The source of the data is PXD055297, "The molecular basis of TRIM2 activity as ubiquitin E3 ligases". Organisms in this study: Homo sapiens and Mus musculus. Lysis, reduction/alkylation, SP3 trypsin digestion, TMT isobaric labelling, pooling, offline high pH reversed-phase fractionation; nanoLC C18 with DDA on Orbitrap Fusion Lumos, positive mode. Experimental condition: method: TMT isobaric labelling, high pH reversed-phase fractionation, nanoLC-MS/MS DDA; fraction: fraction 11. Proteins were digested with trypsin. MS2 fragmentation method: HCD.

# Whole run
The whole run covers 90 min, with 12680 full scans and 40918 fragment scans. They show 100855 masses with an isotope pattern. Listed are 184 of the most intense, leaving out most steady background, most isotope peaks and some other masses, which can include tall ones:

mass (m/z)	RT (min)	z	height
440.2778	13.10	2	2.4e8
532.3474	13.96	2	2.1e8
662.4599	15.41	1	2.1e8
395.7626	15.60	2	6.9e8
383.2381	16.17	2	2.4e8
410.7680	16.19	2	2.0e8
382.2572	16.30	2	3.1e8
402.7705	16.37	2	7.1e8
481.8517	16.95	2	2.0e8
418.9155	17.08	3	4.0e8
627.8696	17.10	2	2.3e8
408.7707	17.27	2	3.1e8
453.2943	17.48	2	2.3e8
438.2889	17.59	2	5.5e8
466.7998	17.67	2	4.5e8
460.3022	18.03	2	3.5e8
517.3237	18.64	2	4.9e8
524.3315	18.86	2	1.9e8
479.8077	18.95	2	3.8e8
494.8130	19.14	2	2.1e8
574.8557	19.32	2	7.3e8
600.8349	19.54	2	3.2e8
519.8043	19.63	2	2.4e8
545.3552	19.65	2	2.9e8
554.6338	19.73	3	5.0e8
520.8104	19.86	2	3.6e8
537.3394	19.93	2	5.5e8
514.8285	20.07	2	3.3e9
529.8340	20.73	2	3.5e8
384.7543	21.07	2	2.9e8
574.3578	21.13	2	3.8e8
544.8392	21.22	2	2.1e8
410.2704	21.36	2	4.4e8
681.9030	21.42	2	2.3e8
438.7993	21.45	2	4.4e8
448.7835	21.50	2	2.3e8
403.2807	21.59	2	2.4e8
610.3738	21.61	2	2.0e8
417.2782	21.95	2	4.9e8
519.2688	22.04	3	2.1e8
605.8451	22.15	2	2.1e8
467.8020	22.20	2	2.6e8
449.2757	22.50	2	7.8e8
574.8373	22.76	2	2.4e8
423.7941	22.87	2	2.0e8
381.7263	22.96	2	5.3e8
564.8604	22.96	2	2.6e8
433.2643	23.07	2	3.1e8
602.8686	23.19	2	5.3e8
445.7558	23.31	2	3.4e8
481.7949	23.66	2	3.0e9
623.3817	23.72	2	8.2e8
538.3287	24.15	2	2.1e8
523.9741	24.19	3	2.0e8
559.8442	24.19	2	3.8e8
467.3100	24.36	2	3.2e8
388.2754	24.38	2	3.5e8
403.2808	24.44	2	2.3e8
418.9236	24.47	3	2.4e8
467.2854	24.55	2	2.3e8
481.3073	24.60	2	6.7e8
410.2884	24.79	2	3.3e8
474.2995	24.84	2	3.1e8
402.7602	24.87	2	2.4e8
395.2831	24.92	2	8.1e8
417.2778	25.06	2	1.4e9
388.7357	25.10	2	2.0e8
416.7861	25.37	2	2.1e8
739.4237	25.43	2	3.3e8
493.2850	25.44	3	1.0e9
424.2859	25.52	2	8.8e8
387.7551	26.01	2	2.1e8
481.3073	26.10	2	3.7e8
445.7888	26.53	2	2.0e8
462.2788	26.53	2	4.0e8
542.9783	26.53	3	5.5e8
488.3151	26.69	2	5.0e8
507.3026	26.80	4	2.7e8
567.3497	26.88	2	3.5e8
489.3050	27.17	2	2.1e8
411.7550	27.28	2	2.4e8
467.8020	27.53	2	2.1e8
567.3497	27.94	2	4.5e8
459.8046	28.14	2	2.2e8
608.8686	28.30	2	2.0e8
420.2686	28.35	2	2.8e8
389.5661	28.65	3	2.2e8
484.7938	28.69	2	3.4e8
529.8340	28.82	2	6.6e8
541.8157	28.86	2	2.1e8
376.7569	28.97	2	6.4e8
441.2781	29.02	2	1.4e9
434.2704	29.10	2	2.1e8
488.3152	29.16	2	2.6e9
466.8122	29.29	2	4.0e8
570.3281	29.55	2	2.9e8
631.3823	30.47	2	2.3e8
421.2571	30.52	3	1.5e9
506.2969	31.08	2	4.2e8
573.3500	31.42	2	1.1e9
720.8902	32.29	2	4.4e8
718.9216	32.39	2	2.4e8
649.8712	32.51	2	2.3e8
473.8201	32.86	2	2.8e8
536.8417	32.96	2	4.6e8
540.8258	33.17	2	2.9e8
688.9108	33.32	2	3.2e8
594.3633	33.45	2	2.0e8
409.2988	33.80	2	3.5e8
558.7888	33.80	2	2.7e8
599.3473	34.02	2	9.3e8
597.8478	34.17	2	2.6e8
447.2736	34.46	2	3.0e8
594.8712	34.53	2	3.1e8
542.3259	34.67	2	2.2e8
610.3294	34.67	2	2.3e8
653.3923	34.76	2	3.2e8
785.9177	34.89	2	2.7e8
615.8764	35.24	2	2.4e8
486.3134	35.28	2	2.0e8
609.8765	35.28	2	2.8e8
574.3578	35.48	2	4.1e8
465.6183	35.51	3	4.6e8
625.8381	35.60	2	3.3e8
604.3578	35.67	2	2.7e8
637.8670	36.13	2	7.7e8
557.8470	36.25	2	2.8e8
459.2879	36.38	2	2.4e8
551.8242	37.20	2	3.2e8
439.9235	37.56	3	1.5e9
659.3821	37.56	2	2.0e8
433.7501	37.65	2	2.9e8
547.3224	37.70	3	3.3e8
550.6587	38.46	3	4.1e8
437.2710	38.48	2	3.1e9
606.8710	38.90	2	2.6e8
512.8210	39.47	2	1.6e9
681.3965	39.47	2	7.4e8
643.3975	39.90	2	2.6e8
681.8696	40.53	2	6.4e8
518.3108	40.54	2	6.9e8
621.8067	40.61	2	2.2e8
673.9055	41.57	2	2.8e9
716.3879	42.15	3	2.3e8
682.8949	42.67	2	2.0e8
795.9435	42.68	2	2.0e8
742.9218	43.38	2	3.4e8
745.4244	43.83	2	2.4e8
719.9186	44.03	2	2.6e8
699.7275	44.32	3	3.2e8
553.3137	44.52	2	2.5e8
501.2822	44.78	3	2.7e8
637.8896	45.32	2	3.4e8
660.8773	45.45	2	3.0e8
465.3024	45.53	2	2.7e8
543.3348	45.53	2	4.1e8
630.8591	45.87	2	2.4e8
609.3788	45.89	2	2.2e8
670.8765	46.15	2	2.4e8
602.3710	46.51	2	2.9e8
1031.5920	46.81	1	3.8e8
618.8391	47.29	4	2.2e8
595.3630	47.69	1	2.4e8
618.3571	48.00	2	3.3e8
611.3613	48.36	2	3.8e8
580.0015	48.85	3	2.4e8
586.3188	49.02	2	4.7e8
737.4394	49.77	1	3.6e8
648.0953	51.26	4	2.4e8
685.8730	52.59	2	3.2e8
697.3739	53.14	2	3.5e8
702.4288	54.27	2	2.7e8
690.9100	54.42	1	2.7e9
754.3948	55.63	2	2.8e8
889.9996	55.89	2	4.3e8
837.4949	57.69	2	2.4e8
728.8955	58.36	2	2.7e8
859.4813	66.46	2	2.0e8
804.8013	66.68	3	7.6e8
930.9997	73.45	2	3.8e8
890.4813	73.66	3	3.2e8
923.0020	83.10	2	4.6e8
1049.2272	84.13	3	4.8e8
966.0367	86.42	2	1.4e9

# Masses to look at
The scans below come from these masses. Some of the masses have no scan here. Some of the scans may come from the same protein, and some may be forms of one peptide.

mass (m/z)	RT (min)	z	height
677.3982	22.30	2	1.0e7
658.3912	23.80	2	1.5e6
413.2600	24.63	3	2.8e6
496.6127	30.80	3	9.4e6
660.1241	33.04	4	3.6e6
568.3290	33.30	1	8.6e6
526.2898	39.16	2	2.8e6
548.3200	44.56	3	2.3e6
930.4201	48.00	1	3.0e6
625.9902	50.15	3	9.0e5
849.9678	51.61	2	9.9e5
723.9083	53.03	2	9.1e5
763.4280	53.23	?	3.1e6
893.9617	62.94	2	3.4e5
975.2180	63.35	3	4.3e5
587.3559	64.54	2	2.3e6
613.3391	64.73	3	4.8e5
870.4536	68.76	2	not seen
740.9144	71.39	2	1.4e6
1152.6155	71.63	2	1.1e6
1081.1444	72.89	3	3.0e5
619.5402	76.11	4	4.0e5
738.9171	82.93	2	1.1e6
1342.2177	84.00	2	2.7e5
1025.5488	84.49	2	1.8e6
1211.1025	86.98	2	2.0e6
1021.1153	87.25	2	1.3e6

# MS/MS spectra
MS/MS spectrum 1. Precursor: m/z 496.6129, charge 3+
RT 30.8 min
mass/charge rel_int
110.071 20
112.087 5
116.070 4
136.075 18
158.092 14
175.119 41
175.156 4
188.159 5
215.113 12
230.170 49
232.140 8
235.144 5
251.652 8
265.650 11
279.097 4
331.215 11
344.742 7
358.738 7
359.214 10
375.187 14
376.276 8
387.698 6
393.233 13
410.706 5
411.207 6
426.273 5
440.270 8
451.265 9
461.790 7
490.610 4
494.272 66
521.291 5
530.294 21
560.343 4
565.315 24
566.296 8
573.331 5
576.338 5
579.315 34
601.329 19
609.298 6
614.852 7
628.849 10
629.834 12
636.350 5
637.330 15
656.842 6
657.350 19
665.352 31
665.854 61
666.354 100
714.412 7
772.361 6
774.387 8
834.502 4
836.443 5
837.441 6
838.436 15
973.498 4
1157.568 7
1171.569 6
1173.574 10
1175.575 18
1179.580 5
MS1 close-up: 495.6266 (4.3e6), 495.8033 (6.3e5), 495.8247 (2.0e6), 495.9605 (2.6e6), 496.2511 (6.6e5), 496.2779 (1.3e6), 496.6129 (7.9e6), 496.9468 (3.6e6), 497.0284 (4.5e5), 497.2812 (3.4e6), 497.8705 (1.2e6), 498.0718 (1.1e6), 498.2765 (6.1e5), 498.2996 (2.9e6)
Sequence: [TMT6plex]-EK[TMT6plex]YDYVGR
Probability: 99%
Fragment assignments:
y4	494.272
cleaved tag	230.170
y1	175.119
b5 2+	579.315
y7 2+	565.315
imm Y	136.075
y1-NH3	158.092
y2-NH3	215.113
b1	359.214
b6 2+	628.849
y2	232.140
b3 2+	440.270
b2 2+	358.738
y5	609.298
y6	772.361
imm R-NH3	112.087
prec-H2O 3+	490.610

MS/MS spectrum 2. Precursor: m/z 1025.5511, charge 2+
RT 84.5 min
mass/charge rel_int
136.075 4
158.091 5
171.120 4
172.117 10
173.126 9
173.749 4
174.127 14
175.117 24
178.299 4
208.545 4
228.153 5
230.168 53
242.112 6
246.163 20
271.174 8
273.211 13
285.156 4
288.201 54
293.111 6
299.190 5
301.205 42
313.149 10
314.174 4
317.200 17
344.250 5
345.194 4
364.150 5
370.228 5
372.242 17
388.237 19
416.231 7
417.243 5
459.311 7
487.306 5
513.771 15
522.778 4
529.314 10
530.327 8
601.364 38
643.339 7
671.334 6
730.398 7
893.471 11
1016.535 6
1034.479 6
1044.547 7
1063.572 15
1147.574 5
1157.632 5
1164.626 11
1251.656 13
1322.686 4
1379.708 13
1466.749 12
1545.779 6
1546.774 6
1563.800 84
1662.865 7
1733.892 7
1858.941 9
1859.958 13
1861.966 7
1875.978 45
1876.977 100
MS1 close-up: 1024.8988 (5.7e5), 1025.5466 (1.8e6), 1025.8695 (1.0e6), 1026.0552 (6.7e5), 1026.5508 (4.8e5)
Sequence: unknown

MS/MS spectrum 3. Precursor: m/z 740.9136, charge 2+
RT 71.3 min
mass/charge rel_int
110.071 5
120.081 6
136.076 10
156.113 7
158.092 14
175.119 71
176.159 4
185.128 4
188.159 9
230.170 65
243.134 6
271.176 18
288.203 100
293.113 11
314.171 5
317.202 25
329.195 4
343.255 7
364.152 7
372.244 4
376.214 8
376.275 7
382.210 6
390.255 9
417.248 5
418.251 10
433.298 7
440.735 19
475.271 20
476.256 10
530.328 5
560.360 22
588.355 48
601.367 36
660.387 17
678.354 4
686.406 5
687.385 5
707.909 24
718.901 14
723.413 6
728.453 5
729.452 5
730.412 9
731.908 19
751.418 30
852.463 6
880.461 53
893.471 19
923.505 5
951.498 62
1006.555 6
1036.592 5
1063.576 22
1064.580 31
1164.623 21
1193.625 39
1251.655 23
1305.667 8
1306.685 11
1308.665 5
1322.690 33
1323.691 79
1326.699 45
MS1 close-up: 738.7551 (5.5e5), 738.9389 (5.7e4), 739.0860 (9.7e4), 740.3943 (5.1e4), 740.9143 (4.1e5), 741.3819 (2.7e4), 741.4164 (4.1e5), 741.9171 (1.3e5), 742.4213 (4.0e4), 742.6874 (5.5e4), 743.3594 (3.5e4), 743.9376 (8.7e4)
Sequence: [TMT6plex]-STGIYEALELR
Probability: 99%
Fragment assignments:
y2	288.203
y1	175.119
cleaved tag	230.170
b7	951.498
b6	880.461
b4	588.355
b9	1193.625
y5	601.367
b8	1064.580
b5	751.418
b1	317.202
a4	560.360
y9	1063.576
y10	1164.623
b3	475.271
y7	893.471
prec-H2O 2+	731.908
y2-NH3	271.176
y1-NH3	158.092
internal YE	293.113
b2	418.251
imm Y	136.076
y6	730.412
a2	390.255
internal YEA	364.152
internal LE	243.134
a6	852.463
y8	1006.555
internal EAL	314.171
a7	923.505
a8	1036.592
y3	417.248
y4	530.328
internal AL	185.128

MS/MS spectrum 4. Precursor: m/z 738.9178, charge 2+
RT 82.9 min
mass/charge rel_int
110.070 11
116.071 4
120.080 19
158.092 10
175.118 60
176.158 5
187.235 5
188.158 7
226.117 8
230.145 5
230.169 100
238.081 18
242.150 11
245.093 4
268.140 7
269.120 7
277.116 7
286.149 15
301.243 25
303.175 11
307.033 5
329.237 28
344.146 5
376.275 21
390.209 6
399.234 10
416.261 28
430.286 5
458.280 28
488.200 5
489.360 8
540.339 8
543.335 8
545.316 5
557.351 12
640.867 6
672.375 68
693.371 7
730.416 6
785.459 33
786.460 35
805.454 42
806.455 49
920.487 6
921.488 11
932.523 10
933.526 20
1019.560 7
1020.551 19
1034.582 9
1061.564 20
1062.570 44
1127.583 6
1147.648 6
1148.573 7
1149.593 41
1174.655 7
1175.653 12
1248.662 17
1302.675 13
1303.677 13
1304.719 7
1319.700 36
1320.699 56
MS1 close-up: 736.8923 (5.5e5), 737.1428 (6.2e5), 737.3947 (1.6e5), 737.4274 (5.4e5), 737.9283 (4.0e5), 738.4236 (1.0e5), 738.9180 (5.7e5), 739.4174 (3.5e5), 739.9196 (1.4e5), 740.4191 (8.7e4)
Sequence: [TMT6plex]-VEVDIFELQR
Probability: 99%
Fragment assignments:
cleaved tag	230.169
b4	672.375
y1	175.118
y6	805.454
b5	785.459
b1	329.237
y3	416.261
b2	458.280
a1	301.243
b7	1061.564
imm F	120.080
y2-NH3	286.149
b3	557.351
y2	303.175
internal LQ	242.150
y1-NH3	158.092
b6	932.523
y3-NH3	399.234
b8	1174.655
y8	1019.560
y9	1148.573
internal FE	277.116
y7	920.487
prec-NH3 2+	730.416
internal EVD	344.146
a2	430.286

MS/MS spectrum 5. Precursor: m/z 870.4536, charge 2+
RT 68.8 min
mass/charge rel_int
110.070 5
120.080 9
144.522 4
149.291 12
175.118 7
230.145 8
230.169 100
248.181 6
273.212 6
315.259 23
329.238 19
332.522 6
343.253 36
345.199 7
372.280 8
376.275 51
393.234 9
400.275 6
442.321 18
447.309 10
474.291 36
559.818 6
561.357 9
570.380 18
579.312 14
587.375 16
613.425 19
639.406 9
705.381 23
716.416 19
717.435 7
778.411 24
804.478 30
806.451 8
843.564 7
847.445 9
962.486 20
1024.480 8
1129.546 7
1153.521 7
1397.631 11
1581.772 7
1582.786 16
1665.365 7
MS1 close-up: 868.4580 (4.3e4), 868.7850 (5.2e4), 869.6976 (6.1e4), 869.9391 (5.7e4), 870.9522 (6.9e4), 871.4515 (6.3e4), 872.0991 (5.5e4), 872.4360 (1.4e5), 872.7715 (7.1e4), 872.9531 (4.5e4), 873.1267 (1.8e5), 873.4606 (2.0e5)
Sequence: [TMT6plex]-LMIEMDGTEN[Deamidated]K[TMT6plex]
Probability: 95%
Fragment assignments:
cleaved tag	230.169
y1	376.275
b1	343.253
b2	474.291
y5	778.411
a1	315.259
b6	962.486
b4	716.416
b3	587.375
y10	1397.631
b5	847.445
y7	1024.480
y8	1153.521

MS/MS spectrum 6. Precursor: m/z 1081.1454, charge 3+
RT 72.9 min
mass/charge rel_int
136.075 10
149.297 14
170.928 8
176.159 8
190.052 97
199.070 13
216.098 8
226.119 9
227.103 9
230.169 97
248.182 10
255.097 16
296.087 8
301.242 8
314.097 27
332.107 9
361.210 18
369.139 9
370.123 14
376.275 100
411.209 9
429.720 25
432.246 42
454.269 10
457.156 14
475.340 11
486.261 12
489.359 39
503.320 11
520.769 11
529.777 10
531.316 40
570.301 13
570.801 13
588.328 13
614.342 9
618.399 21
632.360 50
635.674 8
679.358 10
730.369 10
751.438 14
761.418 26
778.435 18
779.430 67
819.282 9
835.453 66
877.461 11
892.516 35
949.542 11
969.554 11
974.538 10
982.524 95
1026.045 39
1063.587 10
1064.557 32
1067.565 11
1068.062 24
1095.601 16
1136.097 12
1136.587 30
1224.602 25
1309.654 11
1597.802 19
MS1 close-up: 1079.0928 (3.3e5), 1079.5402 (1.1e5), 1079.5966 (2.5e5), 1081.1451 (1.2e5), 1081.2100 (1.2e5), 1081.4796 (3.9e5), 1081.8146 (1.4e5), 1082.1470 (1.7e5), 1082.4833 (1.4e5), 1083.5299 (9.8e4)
Sequence: no confident match

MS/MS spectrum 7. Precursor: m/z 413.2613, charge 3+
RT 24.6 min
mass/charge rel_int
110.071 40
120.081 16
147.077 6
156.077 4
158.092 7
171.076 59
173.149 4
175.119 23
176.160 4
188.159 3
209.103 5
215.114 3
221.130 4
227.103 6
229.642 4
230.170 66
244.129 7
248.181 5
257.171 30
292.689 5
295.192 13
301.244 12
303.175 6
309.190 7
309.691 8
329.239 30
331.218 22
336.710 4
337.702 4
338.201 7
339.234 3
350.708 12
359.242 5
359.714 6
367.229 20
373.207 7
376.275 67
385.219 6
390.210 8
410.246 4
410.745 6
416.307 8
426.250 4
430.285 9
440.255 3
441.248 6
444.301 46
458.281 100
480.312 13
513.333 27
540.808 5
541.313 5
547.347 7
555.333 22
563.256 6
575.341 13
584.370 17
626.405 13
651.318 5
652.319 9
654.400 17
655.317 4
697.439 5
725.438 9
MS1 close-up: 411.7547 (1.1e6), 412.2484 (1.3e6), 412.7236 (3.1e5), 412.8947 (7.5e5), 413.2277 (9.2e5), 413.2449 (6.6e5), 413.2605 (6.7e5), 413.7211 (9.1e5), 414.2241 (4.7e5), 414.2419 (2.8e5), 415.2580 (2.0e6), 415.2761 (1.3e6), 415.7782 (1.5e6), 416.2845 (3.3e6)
Sequence: [TMT6plex]-VEPVAHK[TMT6plex]
Probability: 98%
Fragment assignments:
b2	458.281
y1	376.275
cleaved tag	230.170
imm H	110.071
y2 2+	257.171
b1	329.239
y2	513.333
b3	555.333
y3	584.370
b4	654.400
a4	626.405
a1	301.244
a2	430.285
b5	725.438
internal EP	227.103
a5	697.439
internal AH	209.103
y3 2+	292.689

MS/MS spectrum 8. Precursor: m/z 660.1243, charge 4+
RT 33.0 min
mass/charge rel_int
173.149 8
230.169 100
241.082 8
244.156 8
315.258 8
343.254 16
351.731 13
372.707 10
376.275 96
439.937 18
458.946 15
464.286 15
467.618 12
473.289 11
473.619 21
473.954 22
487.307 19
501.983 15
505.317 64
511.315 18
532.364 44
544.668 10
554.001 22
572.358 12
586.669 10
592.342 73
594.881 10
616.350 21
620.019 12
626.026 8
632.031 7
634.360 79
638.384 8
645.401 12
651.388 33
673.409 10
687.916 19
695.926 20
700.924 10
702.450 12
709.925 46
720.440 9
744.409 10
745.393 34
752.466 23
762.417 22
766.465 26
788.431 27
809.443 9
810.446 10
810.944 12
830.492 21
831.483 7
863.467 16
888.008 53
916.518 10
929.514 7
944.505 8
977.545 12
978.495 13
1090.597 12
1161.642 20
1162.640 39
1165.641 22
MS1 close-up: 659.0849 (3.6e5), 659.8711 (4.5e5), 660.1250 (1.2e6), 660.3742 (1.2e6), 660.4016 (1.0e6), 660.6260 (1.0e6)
Sequence: [TMT6plex]-K[TMT6plex]DK[TMT6plex]EETIQDTQEEK[TMT6plex]
Probability: 99%
Fragment assignments:
cleaved tag	230.169
y1	376.275
y3	634.360
b9 3+	592.342
y2	505.317
b9 2+	888.008
b6 2+	709.925
y4-NH3	745.393
b7 2+	766.465
y4	762.417
b6 3+ iso1	473.954
b8 3+	554.001
b6 3+	473.619
b8 2+	830.492
y3-H2O	616.350
y2-H2O	487.307
b7 3+	511.315
b5 3+	439.937
y5	863.467
b2 2+	351.731
y6	978.495
b2	702.450
internal DK[TMT6plex]	473.289
y4-H2O	744.409
b4 2+	594.881
y4-H2O 2+	372.707
b6-H2O 2+	700.924
b10 3+	626.026
y2-H2O 2+	244.156

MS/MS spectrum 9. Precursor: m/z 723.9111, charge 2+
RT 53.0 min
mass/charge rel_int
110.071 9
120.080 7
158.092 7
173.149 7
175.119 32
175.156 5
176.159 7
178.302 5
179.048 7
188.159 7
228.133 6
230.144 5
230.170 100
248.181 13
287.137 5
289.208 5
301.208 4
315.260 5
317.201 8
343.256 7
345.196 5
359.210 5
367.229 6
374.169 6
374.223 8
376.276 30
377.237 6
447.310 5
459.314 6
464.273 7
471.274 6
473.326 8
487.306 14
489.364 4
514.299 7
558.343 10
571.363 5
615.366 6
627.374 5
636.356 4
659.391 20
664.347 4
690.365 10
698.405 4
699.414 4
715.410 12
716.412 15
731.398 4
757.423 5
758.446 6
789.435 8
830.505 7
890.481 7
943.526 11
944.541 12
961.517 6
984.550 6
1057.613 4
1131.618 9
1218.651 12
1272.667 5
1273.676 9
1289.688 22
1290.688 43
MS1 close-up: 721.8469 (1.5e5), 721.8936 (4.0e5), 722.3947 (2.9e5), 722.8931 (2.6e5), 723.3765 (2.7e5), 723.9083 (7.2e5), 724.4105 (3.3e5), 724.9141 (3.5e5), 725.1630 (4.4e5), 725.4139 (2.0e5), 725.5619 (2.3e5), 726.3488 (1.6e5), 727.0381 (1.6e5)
Sequence: [TMT6plex]-SGLAGTINLSER
Probability: 99%
Fragment assignments:
cleaved tag	230.170
y1	175.119
b6	716.412
b3	487.306
b4	558.343
b1	317.201
b2	374.223
y1-NH3	158.092
b5	615.366
a3	459.314
y3-NH3	374.169
y2-NH3	287.137
a1	289.208
y6	731.398
b6-H2O	698.405

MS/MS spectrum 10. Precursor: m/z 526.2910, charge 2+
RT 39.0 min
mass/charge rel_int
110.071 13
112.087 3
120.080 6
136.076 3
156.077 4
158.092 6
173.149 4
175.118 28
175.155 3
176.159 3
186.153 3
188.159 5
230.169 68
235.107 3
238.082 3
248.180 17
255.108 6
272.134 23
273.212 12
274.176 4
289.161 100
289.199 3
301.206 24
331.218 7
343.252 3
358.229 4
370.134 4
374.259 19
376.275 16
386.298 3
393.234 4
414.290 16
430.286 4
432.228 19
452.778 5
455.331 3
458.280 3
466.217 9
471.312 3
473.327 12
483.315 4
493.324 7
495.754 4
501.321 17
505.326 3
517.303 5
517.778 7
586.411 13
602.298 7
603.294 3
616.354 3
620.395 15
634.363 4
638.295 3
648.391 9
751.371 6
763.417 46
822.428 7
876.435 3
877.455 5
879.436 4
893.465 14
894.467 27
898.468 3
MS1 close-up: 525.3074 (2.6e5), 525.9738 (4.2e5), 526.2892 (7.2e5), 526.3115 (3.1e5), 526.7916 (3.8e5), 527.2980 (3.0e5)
Sequence: [TMT6plex]-ALSFDNR
Probability: 95%
Fragment assignments:
y2	289.161
cleaved tag	230.169
b5	763.417
y1	175.118
b1	301.206
y2-NH3	272.134
b3	501.321
b2	414.290
a4	620.395
a3	473.327
a1	273.212
b4	648.391
prec-NH3 2+	517.778
y1-NH3	158.092
y6	751.371
imm F	120.080
b6	877.455
b3-H2O	483.315
a2	386.298
internal SF	235.107
imm R-NH3	112.087

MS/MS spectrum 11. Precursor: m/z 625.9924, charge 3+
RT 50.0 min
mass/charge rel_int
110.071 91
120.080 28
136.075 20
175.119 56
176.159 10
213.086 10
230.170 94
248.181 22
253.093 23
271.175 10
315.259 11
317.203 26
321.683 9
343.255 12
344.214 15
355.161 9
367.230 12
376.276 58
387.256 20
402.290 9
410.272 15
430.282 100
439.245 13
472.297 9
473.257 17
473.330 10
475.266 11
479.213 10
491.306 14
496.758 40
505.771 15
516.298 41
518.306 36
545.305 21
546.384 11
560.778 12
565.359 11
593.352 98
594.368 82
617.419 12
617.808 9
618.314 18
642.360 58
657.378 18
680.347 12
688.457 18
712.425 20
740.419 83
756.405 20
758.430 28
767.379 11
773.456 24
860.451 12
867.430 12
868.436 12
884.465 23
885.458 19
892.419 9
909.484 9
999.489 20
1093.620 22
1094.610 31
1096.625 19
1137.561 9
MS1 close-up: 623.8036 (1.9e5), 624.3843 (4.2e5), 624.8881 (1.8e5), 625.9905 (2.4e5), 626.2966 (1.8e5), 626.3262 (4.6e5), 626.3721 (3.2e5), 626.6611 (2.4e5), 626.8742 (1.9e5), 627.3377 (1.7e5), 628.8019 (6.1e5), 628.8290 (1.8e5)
Sequence: [TMT6plex]-SIYFHDQNPDAALR
Probability: 99%
Fragment assignments:
b2	430.282
b3	593.352
cleaved tag	230.170
imm H	110.071
b4	740.419
y6	642.360
y1	175.119
b6 2+	496.758
imm F	120.080
b1	317.203
internal HD	253.093
y8	884.465
y5	545.305
y9	999.489
y7	756.405
imm Y	136.075
a4	712.425
b5 2+	439.245
y8-NH3 iso1	868.436
y8-NH3	867.430
a3	565.359
internal PD	213.086
y2-NH3	271.175
internal PDAA	355.161
b8 2+	617.808
y6 2+	321.683
a2	402.290

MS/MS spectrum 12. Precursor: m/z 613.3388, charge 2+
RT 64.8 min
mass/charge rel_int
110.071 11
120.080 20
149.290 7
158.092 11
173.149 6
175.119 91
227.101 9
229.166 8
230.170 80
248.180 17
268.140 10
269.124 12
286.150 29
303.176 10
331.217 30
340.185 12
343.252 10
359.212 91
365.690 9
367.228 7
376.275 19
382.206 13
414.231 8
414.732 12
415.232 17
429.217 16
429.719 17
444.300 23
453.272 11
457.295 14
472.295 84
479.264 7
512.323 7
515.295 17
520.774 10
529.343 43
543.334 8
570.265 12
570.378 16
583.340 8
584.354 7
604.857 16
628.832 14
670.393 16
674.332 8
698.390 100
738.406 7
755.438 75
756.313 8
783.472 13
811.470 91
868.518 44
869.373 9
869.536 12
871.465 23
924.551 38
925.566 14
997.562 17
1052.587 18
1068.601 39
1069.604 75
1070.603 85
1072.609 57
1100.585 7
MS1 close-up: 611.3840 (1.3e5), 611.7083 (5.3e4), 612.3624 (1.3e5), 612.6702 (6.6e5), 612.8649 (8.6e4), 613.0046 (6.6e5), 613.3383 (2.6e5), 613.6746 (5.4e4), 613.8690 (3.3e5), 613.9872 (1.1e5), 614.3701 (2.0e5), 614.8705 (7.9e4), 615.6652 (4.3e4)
Sequence: no confident match

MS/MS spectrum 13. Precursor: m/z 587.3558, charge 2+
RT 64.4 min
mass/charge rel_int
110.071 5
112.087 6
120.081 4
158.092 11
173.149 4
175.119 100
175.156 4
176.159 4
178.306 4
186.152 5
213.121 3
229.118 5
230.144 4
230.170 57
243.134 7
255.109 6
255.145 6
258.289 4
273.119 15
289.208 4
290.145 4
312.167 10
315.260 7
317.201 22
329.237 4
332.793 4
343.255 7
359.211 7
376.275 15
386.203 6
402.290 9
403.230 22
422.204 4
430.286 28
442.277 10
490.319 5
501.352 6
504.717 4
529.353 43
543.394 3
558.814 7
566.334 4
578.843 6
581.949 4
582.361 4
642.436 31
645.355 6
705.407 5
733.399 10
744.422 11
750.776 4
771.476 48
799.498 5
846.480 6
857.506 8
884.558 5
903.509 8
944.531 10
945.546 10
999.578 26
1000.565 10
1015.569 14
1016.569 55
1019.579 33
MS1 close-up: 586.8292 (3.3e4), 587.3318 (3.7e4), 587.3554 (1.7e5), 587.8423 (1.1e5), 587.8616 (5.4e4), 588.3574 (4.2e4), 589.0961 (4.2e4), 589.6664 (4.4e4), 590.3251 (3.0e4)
Sequence: [TMT6plex]-SIVLELDR
Probability: 99%
Fragment assignments:
y1	175.119
cleaved tag	230.170
b5	771.476
b3	529.353
b4	642.436
b2	430.286
y3	403.230
b1	317.201
y2-NH3	273.119
y1-NH3	158.092
y6	744.422
a2	402.290
y7	857.506
internal LE	243.134
y3-NH3	386.203
imm R-NH3	112.087
y5	645.355
prec-NH3 2+	578.843
internal LD	229.118
b6	884.558
a1	289.208
y2	290.145

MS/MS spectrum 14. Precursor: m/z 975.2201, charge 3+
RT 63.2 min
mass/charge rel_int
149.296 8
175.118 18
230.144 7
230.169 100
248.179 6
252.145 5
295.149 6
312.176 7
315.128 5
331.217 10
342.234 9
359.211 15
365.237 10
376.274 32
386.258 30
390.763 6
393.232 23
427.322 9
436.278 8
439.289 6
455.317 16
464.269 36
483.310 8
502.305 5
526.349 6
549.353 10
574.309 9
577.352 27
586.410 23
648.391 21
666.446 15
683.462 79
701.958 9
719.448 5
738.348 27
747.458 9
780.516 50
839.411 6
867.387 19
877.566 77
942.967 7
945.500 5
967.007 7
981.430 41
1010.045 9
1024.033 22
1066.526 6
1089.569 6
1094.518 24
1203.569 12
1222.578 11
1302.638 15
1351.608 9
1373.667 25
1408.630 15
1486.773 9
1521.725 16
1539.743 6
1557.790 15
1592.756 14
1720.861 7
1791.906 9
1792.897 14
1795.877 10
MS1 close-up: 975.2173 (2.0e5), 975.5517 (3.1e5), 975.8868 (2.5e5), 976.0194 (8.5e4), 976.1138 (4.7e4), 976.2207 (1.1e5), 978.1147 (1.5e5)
Sequence: [TMT6plex]-EYTDENIQEGLAPK[TMT6plex]PPPPIK[TMT6plex]
Probability: 99%
Fragment assignments:
cleaved tag	230.169
y4	683.462
y6	877.566
y5	780.516
b6	981.430
y1	376.274
b4	738.348
b7	1094.518
y3	586.410
b14 2+	1024.033
b5	867.387
b11	1521.725
internal PK[TMT6plex]	455.317
b1	359.211
y8 2+	666.446
b10	1408.630
b12	1592.756
b8	1222.578
a1	331.217
b9	1351.608
y4 2+	342.234
y9 2+	701.958
internal PK[TMT6plex]-CO	427.322
internal APK[TMT6plex]	526.349
a7	1066.526
y5 2+	390.763
y6 2+	439.289
internal QEG	315.128

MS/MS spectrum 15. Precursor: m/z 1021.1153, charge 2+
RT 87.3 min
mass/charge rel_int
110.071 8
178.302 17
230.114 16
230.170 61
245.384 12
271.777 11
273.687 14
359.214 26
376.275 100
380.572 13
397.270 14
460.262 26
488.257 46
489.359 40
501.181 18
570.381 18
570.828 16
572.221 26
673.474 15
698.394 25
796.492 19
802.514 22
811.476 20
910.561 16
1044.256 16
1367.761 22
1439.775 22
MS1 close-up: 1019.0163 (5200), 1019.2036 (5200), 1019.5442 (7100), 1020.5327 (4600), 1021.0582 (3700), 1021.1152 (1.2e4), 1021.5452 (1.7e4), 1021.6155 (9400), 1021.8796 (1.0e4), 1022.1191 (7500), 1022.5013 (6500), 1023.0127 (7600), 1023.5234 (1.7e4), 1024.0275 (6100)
Sequence: [TMT6plex]-EEPILTLVDEAIIK[TMT6plex]
Probability: 99%
Fragment assignments:
y1	376.275
cleaved tag	230.170
b2	488.257
y2	489.359
b1	359.214
a2	460.262
b4	698.394
y5	802.514
b11	1439.775
b5	811.476
y4	673.474

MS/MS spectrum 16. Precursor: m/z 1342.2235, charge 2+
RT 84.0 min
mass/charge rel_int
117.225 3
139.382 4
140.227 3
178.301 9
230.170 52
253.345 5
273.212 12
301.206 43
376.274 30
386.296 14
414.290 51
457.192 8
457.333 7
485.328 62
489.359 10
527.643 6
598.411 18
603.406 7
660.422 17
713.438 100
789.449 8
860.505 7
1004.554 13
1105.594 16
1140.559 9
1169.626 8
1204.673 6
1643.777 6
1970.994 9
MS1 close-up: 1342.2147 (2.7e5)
Sequence: [TMT6plex]-AIAIDPTEEYFVTGSAEGNIK[TMT6plex]
Probability: 90%
Fragment assignments:
b5	713.438
b3	485.328
cleaved tag	230.170
b2	414.290
b1	301.206
y1	376.274
b4	598.411
y4	660.422
y9	1105.594
a2	386.296
y8	1004.554
a1	273.212
y2	489.359
y16	1970.994
b9	1169.626
internal PTEE	457.192
y6	860.505
a3	457.333
y3	603.406
y10	1204.673

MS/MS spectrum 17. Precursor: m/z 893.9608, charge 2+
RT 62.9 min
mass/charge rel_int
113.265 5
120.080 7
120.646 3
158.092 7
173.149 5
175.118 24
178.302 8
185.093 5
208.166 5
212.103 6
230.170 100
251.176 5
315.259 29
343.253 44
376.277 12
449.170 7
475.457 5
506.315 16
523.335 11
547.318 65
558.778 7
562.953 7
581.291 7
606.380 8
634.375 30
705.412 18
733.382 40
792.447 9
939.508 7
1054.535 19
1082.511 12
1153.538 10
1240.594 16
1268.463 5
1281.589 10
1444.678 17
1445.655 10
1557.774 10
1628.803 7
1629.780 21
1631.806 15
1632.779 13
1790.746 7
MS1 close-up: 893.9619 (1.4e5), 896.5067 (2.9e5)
Sequence: [TMT6plex]-LYQASFDADSATLR
Probability: 99%
Fragment assignments:
cleaved tag	230.170
y5	547.318
b1	343.253
y7	733.382
b3	634.375
a1	315.259
y1	175.118
b7	1054.535
b4	705.412
y13	1444.678
b9	1240.594
b2	506.315
y10	1082.511
y11	1153.538
y12	1281.589
b5	792.447
a3	606.380
b6	939.508
imm F	120.080
y1-NH3	158.092

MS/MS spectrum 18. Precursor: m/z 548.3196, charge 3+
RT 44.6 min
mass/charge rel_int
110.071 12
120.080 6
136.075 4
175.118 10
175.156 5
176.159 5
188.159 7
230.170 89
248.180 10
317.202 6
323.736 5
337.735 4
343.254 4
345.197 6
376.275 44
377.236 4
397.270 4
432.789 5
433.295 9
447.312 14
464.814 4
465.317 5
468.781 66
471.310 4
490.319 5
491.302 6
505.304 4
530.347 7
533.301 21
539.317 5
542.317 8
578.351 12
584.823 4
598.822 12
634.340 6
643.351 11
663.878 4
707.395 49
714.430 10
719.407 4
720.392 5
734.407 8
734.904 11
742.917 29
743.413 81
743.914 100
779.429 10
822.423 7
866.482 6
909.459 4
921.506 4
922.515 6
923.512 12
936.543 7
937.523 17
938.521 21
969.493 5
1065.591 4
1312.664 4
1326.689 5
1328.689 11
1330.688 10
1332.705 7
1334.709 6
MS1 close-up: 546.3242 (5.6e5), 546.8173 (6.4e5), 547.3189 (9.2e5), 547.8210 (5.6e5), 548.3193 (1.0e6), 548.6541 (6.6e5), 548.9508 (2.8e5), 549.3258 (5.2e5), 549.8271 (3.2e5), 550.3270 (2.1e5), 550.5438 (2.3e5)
Sequence: [TMT6plex]-SK[TMT6plex]FDEMAK[TMT6plex]
Probability: 99%
Fragment assignments:
cleaved tag	230.170
b4 2+	468.781
y4	707.395
y1	376.275
b5 2+	533.301
y2	447.312
b6 2+	598.822
y3	578.351
prec-H2O 3+	542.317
y5	822.423
imm F	120.080
b7 2+	634.340
y4-H2O 2+	345.197
b1	317.202
y6	969.493
b2 2+	337.735
y7 2+	663.878
b5	1065.591

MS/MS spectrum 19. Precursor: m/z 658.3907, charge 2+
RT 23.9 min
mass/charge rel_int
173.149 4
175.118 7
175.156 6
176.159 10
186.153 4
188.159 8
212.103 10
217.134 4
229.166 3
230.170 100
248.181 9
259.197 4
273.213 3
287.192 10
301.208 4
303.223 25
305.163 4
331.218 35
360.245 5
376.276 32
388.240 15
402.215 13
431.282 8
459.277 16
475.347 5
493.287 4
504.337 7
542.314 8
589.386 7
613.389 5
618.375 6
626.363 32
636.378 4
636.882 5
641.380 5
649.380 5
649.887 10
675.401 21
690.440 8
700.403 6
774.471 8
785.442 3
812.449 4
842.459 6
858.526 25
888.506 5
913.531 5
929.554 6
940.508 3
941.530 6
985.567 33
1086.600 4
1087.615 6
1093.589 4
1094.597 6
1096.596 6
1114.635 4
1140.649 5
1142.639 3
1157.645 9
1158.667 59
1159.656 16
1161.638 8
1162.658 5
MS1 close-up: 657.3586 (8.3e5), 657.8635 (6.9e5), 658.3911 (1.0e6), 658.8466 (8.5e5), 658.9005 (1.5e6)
Sequence: [TMT6plex]-TPNVGNQK[TMT6plex]
Probability: 99%
Fragment assignments:
cleaved tag	230.170
b1	331.218
y7	985.567
y1	376.276
a1	303.223
y4	675.401
prec-NH3 2+	649.887
b3	542.314
y5	774.471
y2	504.337
y3	618.375
prec-H2O 2+	649.380
a4	613.389
b4	641.380
y6	888.506
y7 2+	493.287
b6	812.449
b7	940.508

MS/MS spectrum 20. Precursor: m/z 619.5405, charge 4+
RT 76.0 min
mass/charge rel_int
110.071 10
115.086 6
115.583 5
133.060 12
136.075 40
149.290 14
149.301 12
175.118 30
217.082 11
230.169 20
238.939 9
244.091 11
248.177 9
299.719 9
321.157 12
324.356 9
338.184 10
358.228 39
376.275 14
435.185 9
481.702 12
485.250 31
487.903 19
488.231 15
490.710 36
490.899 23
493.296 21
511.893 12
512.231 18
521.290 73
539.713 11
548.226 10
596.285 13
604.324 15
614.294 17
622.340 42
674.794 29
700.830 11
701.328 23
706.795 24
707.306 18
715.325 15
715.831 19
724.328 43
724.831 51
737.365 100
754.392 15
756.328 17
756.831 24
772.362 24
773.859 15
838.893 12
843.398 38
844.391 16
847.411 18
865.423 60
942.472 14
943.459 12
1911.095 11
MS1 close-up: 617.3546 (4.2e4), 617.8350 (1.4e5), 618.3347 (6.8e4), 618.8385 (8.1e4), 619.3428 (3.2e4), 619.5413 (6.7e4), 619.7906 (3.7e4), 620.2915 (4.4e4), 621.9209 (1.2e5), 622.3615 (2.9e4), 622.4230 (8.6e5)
Sequence: [TMT6plex]-AGYTDQVVIGM[Oxidation]DVAASEFYR, carrying a calcium ion in place of two protons (+37.947 Da) at an undetermined site
Probability: 90%
Fragment assignments:
b5	737.365
b3	521.290
b6	865.423
y13-CH4SO 2+ iso1	724.831
y13-CH4SO 2+	724.328
b4	622.340
imm Y	136.075
b2	358.228
y7	843.398
y3	485.250
y1	175.118
y12-CH4SO 2+	674.794
y12 2+	706.795
y6	772.362
y13 2+ iso1	756.831
y5	701.328
a3	493.296
cleaved tag	230.169
b6-H2O	847.411
y13 2+	756.328
y4	614.294
b4-H2O	604.324
y8	942.472
y4-H2O	596.285
y2-NH3	321.157
y9-NH3 2+	539.713
internal TD	217.082
internal DQ	244.091
y9 2+	548.226
y2	338.184
internal ASEF	435.185

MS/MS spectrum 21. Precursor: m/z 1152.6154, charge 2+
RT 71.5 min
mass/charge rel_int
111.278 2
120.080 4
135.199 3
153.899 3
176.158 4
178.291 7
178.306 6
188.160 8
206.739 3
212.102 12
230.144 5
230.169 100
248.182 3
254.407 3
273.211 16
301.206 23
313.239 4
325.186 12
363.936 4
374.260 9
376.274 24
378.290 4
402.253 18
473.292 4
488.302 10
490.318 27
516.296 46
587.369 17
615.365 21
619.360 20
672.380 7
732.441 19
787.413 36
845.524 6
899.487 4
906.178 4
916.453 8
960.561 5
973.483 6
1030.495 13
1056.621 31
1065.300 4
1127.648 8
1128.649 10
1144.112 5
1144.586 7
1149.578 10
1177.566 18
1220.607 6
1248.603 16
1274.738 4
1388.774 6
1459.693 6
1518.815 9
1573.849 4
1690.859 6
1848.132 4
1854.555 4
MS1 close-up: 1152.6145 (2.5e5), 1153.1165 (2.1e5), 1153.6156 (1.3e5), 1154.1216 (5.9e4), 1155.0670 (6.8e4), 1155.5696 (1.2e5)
Sequence: [TMT6plex]-ATNVGDEGGFAPNILENK[TMT6plex]
Probability: 99%
Fragment assignments:
cleaved tag	230.169
b3	516.296
b6	787.413
y7	1056.621
y2	490.318
y1	376.274
b1	301.206
b4	615.365
y3	619.360
y4	732.441
b10	1177.566
b2	402.253
a4	587.369
a1	273.211
b11	1248.603
b9	1030.495
internal PN	212.102
internal PNI	325.186
y8 iso1	1128.649
a3	488.302
a2	374.260
b7	916.453
y8	1127.648
b5	672.380
y5	845.524
b8	973.483
a11	1220.607
y11	1388.774
b13	1459.693
y9	1274.738
y2-NH3	473.292
imm F	120.080

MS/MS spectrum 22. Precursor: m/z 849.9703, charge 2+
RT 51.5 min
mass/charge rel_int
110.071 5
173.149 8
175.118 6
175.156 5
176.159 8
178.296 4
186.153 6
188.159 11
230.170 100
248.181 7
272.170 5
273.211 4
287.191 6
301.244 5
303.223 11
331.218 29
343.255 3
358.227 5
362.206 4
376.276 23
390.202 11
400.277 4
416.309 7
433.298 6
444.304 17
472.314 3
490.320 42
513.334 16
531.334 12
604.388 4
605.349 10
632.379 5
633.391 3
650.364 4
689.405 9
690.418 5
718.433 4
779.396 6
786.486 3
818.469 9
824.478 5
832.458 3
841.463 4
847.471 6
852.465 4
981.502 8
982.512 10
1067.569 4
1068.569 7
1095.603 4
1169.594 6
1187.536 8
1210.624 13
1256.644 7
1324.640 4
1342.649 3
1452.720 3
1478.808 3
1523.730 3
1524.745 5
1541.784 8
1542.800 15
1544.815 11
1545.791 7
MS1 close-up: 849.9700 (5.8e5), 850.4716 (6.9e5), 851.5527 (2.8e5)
Sequence: [TMT6plex]-TLSTGYEIDGGK[TMT6plex]
Probability: 99%
Fragment assignments:
cleaved tag	230.170
y3	490.320
b1	331.218
y1	376.276
b2	444.304
b3	531.334
a1	303.223
y4	605.349
b5	689.405
b7	981.502
a2	416.309
y2	433.298
y6	847.471
a6	824.478
b4	632.379
b6	852.465
y8	1067.569
prec-NH3 2+	841.463
y5	718.433
a4	604.388

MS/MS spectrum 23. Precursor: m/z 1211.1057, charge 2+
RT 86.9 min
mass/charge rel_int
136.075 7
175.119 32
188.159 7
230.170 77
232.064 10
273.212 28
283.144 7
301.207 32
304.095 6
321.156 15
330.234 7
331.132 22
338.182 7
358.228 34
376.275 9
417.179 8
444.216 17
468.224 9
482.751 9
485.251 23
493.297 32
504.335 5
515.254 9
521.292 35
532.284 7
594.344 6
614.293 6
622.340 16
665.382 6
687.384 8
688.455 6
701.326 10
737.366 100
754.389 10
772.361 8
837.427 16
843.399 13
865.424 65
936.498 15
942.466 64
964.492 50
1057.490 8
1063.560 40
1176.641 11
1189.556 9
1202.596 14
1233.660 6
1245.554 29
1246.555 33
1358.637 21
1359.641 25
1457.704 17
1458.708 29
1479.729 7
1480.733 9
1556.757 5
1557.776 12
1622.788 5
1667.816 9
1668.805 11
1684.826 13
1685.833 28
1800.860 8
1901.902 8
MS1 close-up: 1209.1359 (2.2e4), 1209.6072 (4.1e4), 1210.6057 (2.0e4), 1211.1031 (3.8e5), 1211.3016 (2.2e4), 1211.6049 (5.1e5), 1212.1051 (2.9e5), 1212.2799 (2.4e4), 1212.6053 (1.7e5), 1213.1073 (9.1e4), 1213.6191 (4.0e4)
Against scan 20, the neutral mass is about 53.94 Da lighter. Recurring here: scan 20's y1, y2, y3, y4, y5, y6, y7 and y8.
Sequence: [TMT6plex]-AGYTDQVVIGMDVAASEFYR
Probability: 99%
Fragment assignments:
b5	737.366
cleaved tag	230.170
b6	865.424
y8	942.466
b7	964.492
b8	1063.560
b3	521.292
b2	358.228
y11 iso1	1246.555
b1	301.207
a3	493.297
y1	175.119
y11	1245.554
a1	273.212
y12 iso1	1359.641
y3	485.251
y12	1358.637
y13	1457.704
a6	837.427
b4	622.340
y2-NH3	321.156
a7	936.498
prec-NH3 2+	1202.596
y7	843.399
y15	1684.826
b9	1176.641
y5	701.326
y3-NH3	468.224
b12 iso1	1480.733
y15-NH3	1667.816
y6	772.361
internal IGMD	417.179
y9	1057.490
imm Y	136.075
b12	1479.729
a2	330.234
y2	338.182
a4	594.344
y4	614.293
b10	1233.660
internal GMD	304.095

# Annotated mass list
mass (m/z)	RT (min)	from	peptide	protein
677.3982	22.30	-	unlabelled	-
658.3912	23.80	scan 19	[TMT6plex]-TPNVGNQK[TMT6plex]	Dmxl1
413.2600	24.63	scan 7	[TMT6plex]-VEPVAHK[TMT6plex]	Epb41l2
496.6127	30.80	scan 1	[TMT6plex]-EK[TMT6plex]YDYVGR	Pgrmc2
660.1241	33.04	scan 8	[TMT6plex]-K[TMT6plex]DK[TMT6plex]EETIQDTQEEK[TMT6plex]	Epb41l2
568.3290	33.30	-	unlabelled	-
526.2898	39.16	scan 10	[TMT6plex]-ALSFDNR	Prkce
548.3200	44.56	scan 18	[TMT6plex]-SK[TMT6plex]FDEMAK[TMT6plex]	Hmgb3
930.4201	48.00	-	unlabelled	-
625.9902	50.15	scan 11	[TMT6plex]-SIYFHDQNPDAALR	Cope
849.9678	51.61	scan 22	[TMT6plex]-TLSTGYEIDGGK[TMT6plex]	Dmxl1
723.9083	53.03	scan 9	[TMT6plex]-SGLAGTINLSER	Dmxl1
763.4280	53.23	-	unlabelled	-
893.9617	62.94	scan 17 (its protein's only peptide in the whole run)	[TMT6plex]-LYQASFDADSATLR	Ints7 (rests on one peptide)
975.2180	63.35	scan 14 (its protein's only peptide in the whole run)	[TMT6plex]-EYTDENIQEGLAPK[TMT6plex]PPPPIK[TMT6plex]	Med7 (rests on one peptide)
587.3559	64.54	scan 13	[TMT6plex]-SIVLELDR	Cope
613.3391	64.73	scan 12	unlabelled	-
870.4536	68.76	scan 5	[TMT6plex]-LMIEMDGTEN[Deamidated]K[TMT6plex]	Eno1
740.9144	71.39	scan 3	[TMT6plex]-STGIYEALELR	Eno1 (or a close relative)
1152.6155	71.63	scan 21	[TMT6plex]-ATNVGDEGGFAPNILENK[TMT6plex]	Eno1
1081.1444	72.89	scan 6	unlabelled	-
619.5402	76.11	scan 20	[TMT6plex]-AGYTDQVVIGM[Oxidation]DVAASEFYR and a calcium ion in place of two protons (+37.947 Da), position not fixed by the fragments	Eno1
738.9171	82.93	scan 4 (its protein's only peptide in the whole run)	[TMT6plex]-VEVDIFELQR	Grik5 (rests on one peptide)
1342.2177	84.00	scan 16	[TMT6plex]-AIAIDPTEEYFVTGSAEGNIK[TMT6plex]	Dmxl1
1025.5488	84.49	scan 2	unlabelled	-
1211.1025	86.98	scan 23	[TMT6plex]-AGYTDQVVIGMDVAASEFYR	Eno1
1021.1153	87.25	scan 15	[TMT6plex]-EEPILTLVDEAIIK[TMT6plex]	Prkce

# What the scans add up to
- Scans 3, 5, 20, 21 and 23: 4 peptides of Alpha-enolase (Eno1, P17182). These scans cover residues 40-50, 93-103, 204-221 and 234-253 of its 434 residues. 1 of the peptides could also come from a close relative.
- Scans 7 and 8: 2 peptides of Band 4.1-like protein 2 (Epb41l2, O70318). These scans cover residues 164-177 and 709-715 of its 988 residues.
- Scans 9, 16, 19 and 22: 4 peptides of DmX-like protein 1 (Dmxl1, Q6PNC0). These scans cover residues 661-668, 1844-1855, 2037-2048 and 2919-2939 of its 3013 residues.
- Scans 10 and 15: 2 peptides of Protein kinase C epsilon type (Prkce, P16054). These scans cover residues 366-372 and 705-718 of its 737 residues.
- Scans 11 and 13: 2 peptides of Coatomer subunit epsilon (Cope, O89079). These scans cover residues 99-106 and 125-138 of its 308 residues.